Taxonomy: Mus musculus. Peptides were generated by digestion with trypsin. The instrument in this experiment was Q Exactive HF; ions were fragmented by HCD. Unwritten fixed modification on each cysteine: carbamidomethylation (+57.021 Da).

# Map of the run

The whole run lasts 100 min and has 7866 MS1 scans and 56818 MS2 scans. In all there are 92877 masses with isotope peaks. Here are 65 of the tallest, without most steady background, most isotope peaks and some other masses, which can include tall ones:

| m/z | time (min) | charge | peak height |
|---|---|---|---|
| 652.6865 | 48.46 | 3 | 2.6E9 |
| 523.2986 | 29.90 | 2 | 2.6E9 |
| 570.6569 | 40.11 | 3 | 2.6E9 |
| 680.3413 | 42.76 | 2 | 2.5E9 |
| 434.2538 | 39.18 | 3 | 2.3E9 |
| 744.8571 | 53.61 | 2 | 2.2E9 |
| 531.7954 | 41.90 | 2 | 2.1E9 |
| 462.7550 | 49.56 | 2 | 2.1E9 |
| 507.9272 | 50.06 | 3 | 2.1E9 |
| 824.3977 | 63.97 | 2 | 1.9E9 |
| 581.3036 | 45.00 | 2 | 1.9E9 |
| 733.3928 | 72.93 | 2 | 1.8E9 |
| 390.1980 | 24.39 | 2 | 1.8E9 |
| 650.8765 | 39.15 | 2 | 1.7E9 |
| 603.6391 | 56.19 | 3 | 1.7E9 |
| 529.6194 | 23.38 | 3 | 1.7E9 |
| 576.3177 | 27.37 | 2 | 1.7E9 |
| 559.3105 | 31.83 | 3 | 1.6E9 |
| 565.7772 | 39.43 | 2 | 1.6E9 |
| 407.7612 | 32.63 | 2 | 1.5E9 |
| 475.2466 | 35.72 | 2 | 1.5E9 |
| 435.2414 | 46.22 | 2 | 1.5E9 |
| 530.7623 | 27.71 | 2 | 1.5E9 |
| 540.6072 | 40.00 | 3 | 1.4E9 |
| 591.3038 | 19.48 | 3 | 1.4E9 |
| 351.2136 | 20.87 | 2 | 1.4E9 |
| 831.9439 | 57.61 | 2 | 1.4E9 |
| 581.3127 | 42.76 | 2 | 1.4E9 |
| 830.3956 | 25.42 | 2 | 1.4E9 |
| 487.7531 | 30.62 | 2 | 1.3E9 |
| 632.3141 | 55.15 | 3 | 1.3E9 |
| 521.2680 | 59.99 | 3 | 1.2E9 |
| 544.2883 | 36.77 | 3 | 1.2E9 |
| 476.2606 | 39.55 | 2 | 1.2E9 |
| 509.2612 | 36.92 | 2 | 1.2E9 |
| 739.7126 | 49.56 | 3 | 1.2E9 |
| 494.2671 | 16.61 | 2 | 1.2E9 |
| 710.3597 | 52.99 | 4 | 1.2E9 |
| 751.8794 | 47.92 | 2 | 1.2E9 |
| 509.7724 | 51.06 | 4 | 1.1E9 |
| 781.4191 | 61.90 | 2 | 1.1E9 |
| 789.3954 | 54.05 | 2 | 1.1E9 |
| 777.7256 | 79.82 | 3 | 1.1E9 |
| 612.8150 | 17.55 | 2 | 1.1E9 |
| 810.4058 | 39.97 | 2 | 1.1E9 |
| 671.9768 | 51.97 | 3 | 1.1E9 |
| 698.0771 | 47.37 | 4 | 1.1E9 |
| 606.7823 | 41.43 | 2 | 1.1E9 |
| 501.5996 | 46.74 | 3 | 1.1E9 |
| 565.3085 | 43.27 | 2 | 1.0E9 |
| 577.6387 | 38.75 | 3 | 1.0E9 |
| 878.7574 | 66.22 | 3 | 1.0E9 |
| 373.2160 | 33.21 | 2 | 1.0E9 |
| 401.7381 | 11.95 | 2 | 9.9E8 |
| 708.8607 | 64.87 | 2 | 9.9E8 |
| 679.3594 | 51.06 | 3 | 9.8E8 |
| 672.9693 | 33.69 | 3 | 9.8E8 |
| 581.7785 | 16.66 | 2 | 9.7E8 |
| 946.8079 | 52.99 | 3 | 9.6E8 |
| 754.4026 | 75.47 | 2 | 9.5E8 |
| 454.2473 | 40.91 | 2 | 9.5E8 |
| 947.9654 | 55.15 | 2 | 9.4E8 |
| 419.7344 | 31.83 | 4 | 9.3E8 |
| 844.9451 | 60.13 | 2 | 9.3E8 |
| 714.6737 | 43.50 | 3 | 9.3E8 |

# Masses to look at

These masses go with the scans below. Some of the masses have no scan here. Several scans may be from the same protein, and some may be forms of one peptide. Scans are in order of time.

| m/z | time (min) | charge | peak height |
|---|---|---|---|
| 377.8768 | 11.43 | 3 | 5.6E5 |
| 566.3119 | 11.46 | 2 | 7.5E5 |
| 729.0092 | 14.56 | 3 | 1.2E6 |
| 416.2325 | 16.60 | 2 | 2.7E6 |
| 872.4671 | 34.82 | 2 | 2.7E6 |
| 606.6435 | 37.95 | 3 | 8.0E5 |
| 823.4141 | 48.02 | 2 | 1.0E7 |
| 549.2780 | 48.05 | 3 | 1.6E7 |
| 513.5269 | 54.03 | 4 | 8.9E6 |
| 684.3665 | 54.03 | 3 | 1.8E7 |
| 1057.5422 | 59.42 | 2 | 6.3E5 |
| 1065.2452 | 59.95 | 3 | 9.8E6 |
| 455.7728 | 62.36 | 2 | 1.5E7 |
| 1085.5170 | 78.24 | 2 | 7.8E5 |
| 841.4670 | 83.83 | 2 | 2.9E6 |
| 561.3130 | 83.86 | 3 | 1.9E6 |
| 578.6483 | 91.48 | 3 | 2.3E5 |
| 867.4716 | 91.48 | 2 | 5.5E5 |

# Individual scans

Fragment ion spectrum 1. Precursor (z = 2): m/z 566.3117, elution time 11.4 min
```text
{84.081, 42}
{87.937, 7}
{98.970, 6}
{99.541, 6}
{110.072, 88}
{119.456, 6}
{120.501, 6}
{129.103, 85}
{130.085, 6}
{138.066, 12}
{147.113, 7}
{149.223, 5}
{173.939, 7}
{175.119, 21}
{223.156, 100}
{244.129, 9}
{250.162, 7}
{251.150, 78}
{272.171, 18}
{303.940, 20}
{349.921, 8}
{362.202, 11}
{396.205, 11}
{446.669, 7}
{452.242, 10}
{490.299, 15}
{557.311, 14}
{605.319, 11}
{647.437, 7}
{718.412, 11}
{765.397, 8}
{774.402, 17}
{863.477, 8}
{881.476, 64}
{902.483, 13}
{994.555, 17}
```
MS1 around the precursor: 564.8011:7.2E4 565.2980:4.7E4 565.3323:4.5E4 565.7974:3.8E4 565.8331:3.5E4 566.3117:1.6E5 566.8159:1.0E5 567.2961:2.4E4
Peaks accounted for:
84.08 → imm K-NH3
110.07 → imm H
129.10 → y1-H2O
130.09 → y1-NH3
147.11 → y1
223.16 → a2
244.13 → internal DK
251.15 → b2
362.20 → y3
396.21 → b3-H2O
490.30 → y4
557.31 → p-H2O++
605.32 → y5
718.41 → y6
863.48 → y7-H2O
881.48 → y7
994.56 → y8
Best hit: HIYIDKNTK, probability 99%

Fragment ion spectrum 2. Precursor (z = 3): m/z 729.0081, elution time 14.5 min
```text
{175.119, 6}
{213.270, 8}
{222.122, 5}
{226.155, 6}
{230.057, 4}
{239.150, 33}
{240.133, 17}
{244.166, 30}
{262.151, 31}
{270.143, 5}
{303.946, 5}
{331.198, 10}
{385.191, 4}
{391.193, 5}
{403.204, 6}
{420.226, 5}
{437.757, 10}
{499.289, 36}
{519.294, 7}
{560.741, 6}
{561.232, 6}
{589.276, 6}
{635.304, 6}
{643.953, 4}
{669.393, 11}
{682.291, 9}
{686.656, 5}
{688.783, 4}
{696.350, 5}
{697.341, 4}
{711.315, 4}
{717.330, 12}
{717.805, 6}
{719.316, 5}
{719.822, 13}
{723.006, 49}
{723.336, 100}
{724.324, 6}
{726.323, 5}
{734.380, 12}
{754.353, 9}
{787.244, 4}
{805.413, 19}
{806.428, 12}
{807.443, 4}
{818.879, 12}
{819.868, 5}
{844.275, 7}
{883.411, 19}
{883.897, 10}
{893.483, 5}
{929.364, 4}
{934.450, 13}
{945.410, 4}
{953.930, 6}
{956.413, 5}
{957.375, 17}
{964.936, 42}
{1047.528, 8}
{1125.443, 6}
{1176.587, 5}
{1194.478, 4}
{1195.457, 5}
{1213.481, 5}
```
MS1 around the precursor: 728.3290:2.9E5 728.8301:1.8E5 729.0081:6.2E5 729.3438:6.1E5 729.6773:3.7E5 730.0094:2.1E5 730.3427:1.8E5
Peaks accounted for:
175.12 → y1
239.15 → b2-H2O
240.13 → b2-NH3
262.15 → y2
391.19 → y3
403.20 → y7++
420.23 → b3
519.29 → y4
560.74 → b9-H2O++
561.23 → b9-NH3++
635.30 → y11++
682.29 → b11-NH3++
717.33 → b12-H2O++
717.81 → b12-NH3++
723.01 → p-H2O+++
723.34 → p-NH3+++
726.32 → b12++
734.38 → y6
754.35 → y13++
805.41 → y7
818.88 → y14++
883.41 → y15++
934.45 → y8
953.93 → b16-NH3++
956.41 → y16-NH3++
964.94 → y16++
1047.53 → y9
Best hit: QKYEETHAELEASQKESR, carrying a sodium ion in place of a proton (+21.982 Da) at an undetermined site, probability 90%

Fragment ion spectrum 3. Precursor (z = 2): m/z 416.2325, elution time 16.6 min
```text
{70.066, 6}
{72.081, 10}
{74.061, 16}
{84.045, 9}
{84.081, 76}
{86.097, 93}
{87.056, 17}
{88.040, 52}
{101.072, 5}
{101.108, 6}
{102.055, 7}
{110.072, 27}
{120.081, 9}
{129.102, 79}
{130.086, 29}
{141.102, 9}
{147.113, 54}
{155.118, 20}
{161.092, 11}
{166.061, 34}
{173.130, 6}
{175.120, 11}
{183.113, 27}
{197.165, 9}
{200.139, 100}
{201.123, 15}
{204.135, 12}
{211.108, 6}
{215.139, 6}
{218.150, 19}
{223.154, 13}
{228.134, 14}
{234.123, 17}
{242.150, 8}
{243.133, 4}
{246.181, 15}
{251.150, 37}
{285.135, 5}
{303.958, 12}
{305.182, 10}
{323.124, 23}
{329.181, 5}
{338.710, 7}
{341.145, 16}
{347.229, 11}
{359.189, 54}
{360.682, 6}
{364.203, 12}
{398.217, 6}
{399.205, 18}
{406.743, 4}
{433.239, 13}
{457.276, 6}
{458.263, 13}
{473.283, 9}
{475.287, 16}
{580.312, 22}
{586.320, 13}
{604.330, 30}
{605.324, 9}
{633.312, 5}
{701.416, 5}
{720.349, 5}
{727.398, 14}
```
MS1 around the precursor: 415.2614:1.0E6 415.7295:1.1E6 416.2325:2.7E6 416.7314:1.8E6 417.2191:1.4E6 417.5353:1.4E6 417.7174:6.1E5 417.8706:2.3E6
Peaks accounted for:
72.08 → imm V
74.06 → imm T
84.05 → imm E-H2O
84.08 → imm K-NH3
86.10 → imm L/I
87.06 → a1
101.07 → imm Q
101.11 → imm K
102.06 → imm E
129.10 → y1-H2O
130.09 → y1-NH3
147.11 → y1
200.14 → a2
211.11 → b2-NH3
228.13 → b2
246.18 → y2
329.18 → a3
347.23 → y3
457.28 → y4-H2O
458.26 → y4-NH3
475.29 → y4
586.32 → y5-H2O
604.33 → y5
Best hit: NLEQTVK, probability 99%
Apparently also in the isolation window: IHFGATGK, charge 2, m/z 415.73; its peaks: y2 204.14, b2 251.15, y3 305.18, b3 398.22, y5 433.24, y6 580.31

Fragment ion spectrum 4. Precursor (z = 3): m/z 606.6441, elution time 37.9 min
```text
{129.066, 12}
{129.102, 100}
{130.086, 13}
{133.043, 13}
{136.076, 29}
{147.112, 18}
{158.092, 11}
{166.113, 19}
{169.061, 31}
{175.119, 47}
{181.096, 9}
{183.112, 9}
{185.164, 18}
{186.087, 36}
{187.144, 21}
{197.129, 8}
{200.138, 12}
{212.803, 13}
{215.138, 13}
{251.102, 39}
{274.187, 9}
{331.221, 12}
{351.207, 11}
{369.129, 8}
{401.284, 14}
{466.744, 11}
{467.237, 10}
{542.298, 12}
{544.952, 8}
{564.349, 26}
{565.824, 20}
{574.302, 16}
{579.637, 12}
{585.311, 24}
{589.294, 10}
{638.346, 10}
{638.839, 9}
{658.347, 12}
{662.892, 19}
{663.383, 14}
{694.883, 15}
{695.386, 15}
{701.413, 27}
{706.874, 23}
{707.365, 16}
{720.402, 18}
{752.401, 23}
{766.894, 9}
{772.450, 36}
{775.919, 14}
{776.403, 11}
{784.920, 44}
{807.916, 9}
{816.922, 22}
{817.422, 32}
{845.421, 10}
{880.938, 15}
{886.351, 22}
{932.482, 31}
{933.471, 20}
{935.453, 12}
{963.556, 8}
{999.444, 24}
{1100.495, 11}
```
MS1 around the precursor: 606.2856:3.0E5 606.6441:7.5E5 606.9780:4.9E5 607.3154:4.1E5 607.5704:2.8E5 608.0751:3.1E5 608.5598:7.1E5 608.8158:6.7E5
Peaks accounted for:
158.09 → a2
166.11 → y2++
169.06 → b2-NH3
175.12 → y1
186.09 → b2
331.22 → y2
542.30 → y4-NH3
544.95 → y13+++
574.30 → y9++
585.31 → p-CH4SO+++
638.35 → y10++
662.89 → y11-CH4SO++
694.88 → y11++
695.39 → y11++ iso1
720.40 → y12-CH4SO++
752.40 → y12++
784.92 → y13-CH4SO++
807.92 → y13-H2O++
816.92 → y13++
817.42 → y13++ iso1
880.94 → y14++
Best hit: GQEDLKEQLAM(+15.99)VERR, probability 99%
Apparently also in the isolation window: DYCAHYLIR, charge 2, m/z 605.79; its peaks: y3 401.28, y4 564.35, y5 701.41, y6 772.45, y7 932.48

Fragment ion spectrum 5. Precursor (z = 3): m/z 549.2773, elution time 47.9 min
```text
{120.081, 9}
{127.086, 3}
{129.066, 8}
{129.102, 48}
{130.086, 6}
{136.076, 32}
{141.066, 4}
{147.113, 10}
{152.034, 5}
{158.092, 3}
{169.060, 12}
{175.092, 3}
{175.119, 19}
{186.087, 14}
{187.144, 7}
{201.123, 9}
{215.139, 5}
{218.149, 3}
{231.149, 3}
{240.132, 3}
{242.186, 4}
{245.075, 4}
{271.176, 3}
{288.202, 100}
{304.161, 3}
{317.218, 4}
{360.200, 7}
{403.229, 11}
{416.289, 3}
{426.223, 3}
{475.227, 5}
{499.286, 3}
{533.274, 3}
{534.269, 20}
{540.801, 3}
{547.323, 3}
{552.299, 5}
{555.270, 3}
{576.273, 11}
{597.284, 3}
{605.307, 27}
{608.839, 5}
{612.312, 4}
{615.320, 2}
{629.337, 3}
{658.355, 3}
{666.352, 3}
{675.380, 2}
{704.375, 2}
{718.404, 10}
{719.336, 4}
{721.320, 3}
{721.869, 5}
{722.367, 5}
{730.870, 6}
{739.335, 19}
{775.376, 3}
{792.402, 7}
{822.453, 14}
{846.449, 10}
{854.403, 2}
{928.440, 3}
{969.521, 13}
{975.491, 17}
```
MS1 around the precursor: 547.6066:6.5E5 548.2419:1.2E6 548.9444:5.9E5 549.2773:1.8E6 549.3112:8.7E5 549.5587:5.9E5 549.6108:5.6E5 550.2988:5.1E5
Compared with scan 4, this peptide measures about 172.10 Da lighter. The peaks in common include that scan's b2 and y1. Moved by the same mass, divided by the ion's charge: that scan's y10++ to 552.30 (y9++ here), y11++ to 608.84 (y10++ here), y12++ to 666.35 (y11++ here), y13++ to 730.87 (y12++ here).
Peaks accounted for:
158.09 → a2
169.06 → b2-NH3
175.12 → y1
186.09 → b2
304.16 → y2
403.23 → y3
499.29 → internal LKEQ
534.27 → y4
552.30 → y9++
605.31 → y5
608.84 → y10++
666.35 → y11++
721.87 → y12-H2O++
722.37 → y12-H2O++ iso1
730.87 → y12++
846.45 → y7
928.44 → b8
975.49 → y8
Best hit: GQEDLKEQLAMVER, probability 99%

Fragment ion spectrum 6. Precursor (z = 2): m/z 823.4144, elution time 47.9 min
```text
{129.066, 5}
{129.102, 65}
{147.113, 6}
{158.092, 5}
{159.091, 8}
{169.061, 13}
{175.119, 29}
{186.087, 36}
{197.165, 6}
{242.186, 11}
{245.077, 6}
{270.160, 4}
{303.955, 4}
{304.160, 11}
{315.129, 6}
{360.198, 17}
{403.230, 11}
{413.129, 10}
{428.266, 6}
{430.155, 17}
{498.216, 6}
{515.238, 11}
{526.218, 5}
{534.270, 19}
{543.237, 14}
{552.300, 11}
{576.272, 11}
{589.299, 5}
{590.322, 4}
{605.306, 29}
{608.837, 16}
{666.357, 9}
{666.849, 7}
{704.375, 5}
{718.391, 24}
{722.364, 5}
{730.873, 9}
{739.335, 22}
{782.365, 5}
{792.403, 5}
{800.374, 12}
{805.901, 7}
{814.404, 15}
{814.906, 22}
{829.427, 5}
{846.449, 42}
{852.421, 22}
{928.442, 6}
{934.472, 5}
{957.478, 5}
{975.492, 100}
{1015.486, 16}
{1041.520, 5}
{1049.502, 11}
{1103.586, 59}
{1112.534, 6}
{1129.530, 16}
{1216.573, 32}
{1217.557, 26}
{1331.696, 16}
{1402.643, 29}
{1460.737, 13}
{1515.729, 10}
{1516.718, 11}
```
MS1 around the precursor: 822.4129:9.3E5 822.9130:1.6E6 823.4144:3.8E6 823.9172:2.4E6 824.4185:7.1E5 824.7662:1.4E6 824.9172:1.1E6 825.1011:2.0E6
Same neutral mass as scan 5, in a different charge state and at about the same time. Shared peaks include that scan's y4, y5, y7, y8, y9++, y10++, y11++ and y12++.
Peaks accounted for:
158.09 → a2
169.06 → b2-NH3
175.12 → y1
186.09 → b2
242.19 → internal LK
245.08 → internal ED
304.16 → y2
315.13 → b3
403.23 → y3
413.13 → b4-NH3
430.16 → b4
526.22 → b5-NH3
534.27 → y4
543.24 → b5
552.30 → y9++
605.31 → y5
608.84 → y10++
666.36 → y11++
718.39 → y6
722.36 → y12-NH3++
730.87 → y12++
782.37 → b7-H2O
800.37 → b7
814.40 → p-H2O++
814.91 → p-NH3++
829.43 → y7-NH3
846.45 → y7
928.44 → b8
957.48 → y8-H2O
975.49 → y8
1041.52 → b9
1103.59 → y9
1331.70 → y11
1460.74 → y12
Best hit: GQEDLKEQLAMVER, probability 99%

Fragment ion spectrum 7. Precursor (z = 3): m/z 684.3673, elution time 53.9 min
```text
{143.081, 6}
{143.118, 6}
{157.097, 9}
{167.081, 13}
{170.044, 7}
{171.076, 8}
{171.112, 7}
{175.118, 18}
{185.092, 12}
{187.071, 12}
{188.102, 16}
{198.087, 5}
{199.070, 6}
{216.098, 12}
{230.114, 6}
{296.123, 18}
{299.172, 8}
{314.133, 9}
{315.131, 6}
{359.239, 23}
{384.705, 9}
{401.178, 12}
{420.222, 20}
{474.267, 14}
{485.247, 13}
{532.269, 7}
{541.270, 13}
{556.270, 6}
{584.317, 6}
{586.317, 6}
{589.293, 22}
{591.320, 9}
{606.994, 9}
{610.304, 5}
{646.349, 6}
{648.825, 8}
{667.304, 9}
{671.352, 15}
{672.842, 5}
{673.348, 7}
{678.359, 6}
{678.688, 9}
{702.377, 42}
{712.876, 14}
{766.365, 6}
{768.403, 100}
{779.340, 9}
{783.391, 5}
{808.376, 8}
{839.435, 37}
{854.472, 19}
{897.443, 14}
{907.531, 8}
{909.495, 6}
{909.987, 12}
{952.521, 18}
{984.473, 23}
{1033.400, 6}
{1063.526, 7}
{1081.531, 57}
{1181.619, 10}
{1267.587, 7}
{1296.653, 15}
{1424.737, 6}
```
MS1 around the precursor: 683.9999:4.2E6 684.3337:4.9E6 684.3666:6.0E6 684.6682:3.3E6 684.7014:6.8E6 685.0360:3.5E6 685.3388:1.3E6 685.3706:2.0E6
Peaks accounted for:
143.12 → internal GI-CO
171.11 → internal GI
175.12 → y1
187.07 → internal DA
188.10 → a2
198.09 → b2-H2O
199.07 → b2-NH3
216.10 → b2
230.11 → internal TQ
299.17 → internal QGI
359.24 → y3
401.18 → b4
420.22 → y7++
474.27 → y4
589.29 → y5
591.32 → y10++
646.35 → y17+++
648.83 → y11++
678.36 → p-H2O+++
678.69 → p-NH3+++
702.38 → y6
712.88 → y12++
839.44 → y7
854.47 → y15++
909.50 → y16-H2O++
909.99 → y16-NH3++
952.52 → y8
1181.62 → y10
1296.65 → y11
1424.74 → y12
Best hit: NTQGILKDTQLHLDDALR, probability 99%

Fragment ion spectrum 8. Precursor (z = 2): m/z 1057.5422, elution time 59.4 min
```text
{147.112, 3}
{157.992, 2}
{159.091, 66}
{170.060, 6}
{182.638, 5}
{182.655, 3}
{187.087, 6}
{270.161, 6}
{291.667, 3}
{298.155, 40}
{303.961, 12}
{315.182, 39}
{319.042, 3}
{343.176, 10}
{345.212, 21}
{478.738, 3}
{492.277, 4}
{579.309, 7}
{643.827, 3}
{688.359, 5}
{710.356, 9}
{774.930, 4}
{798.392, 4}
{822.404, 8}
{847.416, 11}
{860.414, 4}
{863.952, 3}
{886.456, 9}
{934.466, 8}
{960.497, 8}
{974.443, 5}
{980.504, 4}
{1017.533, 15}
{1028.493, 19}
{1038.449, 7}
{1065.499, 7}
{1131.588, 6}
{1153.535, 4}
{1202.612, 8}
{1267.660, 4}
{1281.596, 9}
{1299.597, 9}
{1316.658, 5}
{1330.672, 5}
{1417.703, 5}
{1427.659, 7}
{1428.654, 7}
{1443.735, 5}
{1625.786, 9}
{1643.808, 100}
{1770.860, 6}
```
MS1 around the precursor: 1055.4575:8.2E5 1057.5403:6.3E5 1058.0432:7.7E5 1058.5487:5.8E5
Peaks accounted for:
147.11 → y1
159.09 → imm W
315.18 → a3
343.18 → b3
345.21 → y3
492.28 → y4
579.31 → y5
710.36 → y6
822.40 → y14++
847.42 → y7
886.46 → y15++
960.50 → y8
1202.61 → y10
1267.66 → b11
1316.66 → y11
1417.70 → y12
1625.79 → y14-H2O
1643.81 → y14
Best hit: GVWKPETNEILHMSFPTK, probability 99%

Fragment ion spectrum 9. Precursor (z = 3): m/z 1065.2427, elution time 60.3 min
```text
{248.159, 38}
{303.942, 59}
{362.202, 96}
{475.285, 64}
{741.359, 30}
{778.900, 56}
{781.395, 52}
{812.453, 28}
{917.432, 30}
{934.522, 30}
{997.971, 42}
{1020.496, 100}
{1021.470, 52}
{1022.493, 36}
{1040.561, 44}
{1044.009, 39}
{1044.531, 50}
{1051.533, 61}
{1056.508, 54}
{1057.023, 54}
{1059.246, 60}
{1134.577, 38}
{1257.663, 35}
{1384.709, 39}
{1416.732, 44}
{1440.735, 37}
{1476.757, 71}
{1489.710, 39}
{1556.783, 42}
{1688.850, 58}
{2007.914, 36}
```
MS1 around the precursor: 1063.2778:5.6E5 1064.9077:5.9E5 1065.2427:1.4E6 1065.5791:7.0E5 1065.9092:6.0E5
Peaks accounted for:
248.16 → y2
362.20 → y3
475.29 → y4
812.45 → b7
1040.56 → b9
1059.25 → p-NH3+++
1440.74 → y25++
Best hit: KIAEQELLDASERVQLLHTQNTSLINTK selected as M+1, probability 40% or KIAEQELLDASERVQLLHTQN(+0.98)TSLINTK, probability 5% or other, probability 55%

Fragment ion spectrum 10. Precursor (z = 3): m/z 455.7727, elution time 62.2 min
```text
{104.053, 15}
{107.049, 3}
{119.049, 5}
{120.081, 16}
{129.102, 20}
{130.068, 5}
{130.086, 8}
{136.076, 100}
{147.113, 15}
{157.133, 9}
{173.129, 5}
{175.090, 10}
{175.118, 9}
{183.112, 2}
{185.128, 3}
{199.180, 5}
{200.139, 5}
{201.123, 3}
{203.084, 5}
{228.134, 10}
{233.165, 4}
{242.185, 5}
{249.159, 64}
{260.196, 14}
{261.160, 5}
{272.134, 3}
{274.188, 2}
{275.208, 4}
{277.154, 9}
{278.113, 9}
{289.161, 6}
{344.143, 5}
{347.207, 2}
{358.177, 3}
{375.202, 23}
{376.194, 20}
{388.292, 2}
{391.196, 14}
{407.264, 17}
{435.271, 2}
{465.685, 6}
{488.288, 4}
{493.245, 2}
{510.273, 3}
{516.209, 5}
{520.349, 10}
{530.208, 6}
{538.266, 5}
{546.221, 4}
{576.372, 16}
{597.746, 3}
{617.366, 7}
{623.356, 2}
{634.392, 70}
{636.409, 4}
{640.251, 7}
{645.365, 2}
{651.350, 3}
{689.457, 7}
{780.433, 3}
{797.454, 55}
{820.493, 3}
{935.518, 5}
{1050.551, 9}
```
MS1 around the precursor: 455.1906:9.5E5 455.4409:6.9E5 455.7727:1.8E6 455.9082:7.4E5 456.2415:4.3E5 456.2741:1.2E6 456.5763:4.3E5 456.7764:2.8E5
Peaks accounted for: nothing assigned
Best hit: none found
Some peaks fit a peptide that may have been co-isolated: LYNLFLK, charge 2, m/z 455.77; its peaks: y1 147.11, y2 260.20, b2 277.15, b3 391.20, y3 407.26, y4 520.35, y5 634.39, b5 651.35, y6 797.45

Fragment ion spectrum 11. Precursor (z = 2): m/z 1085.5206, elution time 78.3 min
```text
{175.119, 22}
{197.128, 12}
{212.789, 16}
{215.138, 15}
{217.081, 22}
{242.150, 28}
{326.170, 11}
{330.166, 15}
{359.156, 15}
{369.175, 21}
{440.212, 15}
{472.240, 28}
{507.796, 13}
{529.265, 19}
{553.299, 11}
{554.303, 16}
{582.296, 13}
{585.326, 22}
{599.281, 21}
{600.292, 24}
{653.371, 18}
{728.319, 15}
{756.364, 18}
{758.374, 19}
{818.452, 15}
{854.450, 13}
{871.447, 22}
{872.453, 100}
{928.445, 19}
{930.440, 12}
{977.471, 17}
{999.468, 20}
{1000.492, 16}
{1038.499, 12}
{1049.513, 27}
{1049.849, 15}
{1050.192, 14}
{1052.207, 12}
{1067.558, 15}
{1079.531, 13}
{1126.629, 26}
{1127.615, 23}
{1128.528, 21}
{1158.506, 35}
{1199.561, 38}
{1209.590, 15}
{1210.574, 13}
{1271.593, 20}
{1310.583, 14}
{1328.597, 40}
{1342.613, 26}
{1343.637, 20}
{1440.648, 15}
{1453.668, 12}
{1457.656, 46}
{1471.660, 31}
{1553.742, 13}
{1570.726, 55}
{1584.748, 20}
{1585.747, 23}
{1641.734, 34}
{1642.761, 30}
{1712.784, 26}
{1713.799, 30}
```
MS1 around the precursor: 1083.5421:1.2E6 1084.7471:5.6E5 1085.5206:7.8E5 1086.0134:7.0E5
Peaks accounted for:
217.08 → b2
330.17 → b3
359.16 → internal AEAS
440.21 → b4-H2O
529.27 → b5
582.30 → b6-H2O
599.28 → y5
600.29 → b6
728.32 → y6
928.45 → y8
977.47 → y18++
999.47 → y9
1128.53 → y10
1199.56 → y11
1310.58 → y12-H2O
1328.60 → y12
1457.66 → y13
1553.74 → b15-H2O
1570.73 → y14
1641.73 → y15
1712.78 → y16
1713.80 → y16 iso1
Best hit: SELQAALEEAEASLEHEEGK, probability 90%

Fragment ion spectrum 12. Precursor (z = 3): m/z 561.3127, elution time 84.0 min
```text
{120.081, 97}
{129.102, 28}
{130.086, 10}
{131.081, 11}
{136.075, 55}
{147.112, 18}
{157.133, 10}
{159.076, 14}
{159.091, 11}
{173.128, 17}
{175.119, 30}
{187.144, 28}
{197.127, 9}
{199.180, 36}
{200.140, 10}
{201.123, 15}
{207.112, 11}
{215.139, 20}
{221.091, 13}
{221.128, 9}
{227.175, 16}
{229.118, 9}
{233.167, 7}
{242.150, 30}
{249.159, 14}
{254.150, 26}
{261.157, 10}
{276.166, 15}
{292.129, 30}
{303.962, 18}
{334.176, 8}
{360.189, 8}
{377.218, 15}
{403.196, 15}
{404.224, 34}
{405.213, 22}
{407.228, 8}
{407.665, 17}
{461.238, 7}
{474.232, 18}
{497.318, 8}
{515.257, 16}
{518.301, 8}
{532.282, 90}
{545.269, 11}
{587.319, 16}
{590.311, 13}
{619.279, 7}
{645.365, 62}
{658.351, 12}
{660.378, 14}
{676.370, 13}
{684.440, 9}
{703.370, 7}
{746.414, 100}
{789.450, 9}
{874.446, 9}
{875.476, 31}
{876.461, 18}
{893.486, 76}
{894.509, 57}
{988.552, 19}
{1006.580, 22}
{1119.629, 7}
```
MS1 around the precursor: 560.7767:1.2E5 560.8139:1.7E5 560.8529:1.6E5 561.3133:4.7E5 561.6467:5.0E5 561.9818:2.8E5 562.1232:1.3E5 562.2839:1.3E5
Peaks accounted for:
120.08 → imm F
131.08 → a2
136.08 → imm Y
159.08 → b2
173.13 → internal SL-CO
175.12 → y1
187.14 → internal TL-CO
197.13 → internal TL-H2O
199.18 → internal IL-CO
201.12 → internal SL
215.14 → internal TL
221.09 → internal YG
227.18 → internal IL
242.15 → internal LQ
254.15 → b3-H2O
261.16 → internal LF
276.17 → y2
292.13 → internal YGA
334.18 → internal LYG
404.22 → y3
405.21 → internal LYGA
474.23 → b5-H2O
515.26 → y4-NH3
532.28 → y4
545.27 → b6-H2O
645.37 → y5
658.35 → b7-H2O
676.37 → b7
746.41 → y6
789.45 → b8
875.48 → y7-H2O
876.46 → y7-NH3
893.49 → y7
988.55 → y8-H2O
Best hit: ASLYGAILFTLQQTR, probability 99%

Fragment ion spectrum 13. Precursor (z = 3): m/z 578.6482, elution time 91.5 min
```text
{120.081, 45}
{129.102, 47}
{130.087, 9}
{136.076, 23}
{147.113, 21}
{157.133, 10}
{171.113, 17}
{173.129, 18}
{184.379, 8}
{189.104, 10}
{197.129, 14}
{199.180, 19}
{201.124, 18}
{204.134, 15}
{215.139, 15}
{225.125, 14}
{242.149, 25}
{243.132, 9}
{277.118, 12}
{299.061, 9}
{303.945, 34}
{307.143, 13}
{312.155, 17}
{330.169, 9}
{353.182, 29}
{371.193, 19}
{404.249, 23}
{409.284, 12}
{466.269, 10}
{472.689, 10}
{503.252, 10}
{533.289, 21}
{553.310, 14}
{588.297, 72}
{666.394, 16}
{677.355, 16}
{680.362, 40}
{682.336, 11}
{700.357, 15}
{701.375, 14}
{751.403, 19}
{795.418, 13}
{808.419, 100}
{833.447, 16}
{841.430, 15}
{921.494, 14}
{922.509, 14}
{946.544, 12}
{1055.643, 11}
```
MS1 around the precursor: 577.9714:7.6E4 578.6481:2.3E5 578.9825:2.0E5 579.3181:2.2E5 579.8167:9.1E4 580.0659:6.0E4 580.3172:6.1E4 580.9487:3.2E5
Peaks accounted for:
120.08 → imm F
129.10 → y1-H2O
130.09 → y1-NH3
147.11 → y1
171.11 → internal LG
173.13 → internal SL-CO
201.12 → internal SL
204.13 → y2
215.14 → a2
225.13 → b2-H2O
242.15 → internal LQ
243.13 → b2
277.12 → internal FE
353.18 → b3-H2O
371.19 → b3
404.25 → y4
466.27 → b4-H2O
533.29 → y5
680.36 → y6
682.34 → b6-H2O
700.36 → b6
751.40 → y7
795.42 → b7-H2O
808.42 → y8
921.49 → y9
Best hit: ELQLESLLGAFESLGK, probability 99%

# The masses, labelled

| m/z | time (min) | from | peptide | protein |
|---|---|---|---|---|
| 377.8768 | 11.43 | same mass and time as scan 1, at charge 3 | HIYIDKNTK | Suclg1 |
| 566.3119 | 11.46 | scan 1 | HIYIDKNTK | Suclg1 |
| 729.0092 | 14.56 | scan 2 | QKYEETHAELEASQKESR with a sodium ion in place of a proton (+21.982 Da); the site is not settled | Myh1 |
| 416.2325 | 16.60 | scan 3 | NLEQTVK | Myh1 (or a close relative) |
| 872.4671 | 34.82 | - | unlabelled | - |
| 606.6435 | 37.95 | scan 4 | GQEDLKEQLAM(+15.99)VERR | Myh1 (or a close relative) |
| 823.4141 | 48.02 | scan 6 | GQEDLKEQLAMVER | Myh1 (or a close relative) |
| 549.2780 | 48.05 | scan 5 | GQEDLKEQLAMVER | Myh1 (or a close relative) |
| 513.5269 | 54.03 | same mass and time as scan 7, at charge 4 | NTQGILKDTQLHLDDALR | Myh1 (or a close relative) |
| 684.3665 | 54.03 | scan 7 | NTQGILKDTQLHLDDALR | Myh1 (or a close relative) |
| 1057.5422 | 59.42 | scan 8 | GVWKPETNEILHMSFPTK | Tmem38a |
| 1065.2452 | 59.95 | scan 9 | KIAEQELLDASERVQLLHTQNTSLINTK selected as M+1 (only a guess) | Myh1 (or a close relative), if the peptide is right |
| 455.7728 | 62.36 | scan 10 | unlabelled | - |
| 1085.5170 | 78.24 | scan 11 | SELQAALEEAEASLEHEEGK | Myh1 |
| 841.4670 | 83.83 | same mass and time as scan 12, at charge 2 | ASLYGAILFTLQQTR | Tmem38a |
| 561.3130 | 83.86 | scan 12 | ASLYGAILFTLQQTR | Tmem38a |
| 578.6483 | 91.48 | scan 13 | ELQLESLLGAFESLGK | Ecpas |
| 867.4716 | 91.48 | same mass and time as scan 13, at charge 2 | ELQLESLLGAFESLGK | Ecpas |

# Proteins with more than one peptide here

- Scans 2, 3, 4, 5, 6, 7 and 11: 6 peptides of Myosin-1 (Myh1, Q5SX40). These scans cover residues 1465-1482, 1545-1564, 1652-1684 and 1792-1798 of its 1942 residues. 4 of the peptides could also come from a close relative. Scan 9 may belong here too.
- Scans 8 and 12: 2 peptides of Trimeric intracellular cation channel type A (Tmem38a, Q3TMP8). These scans cover residues 171-203 of its 298 residues.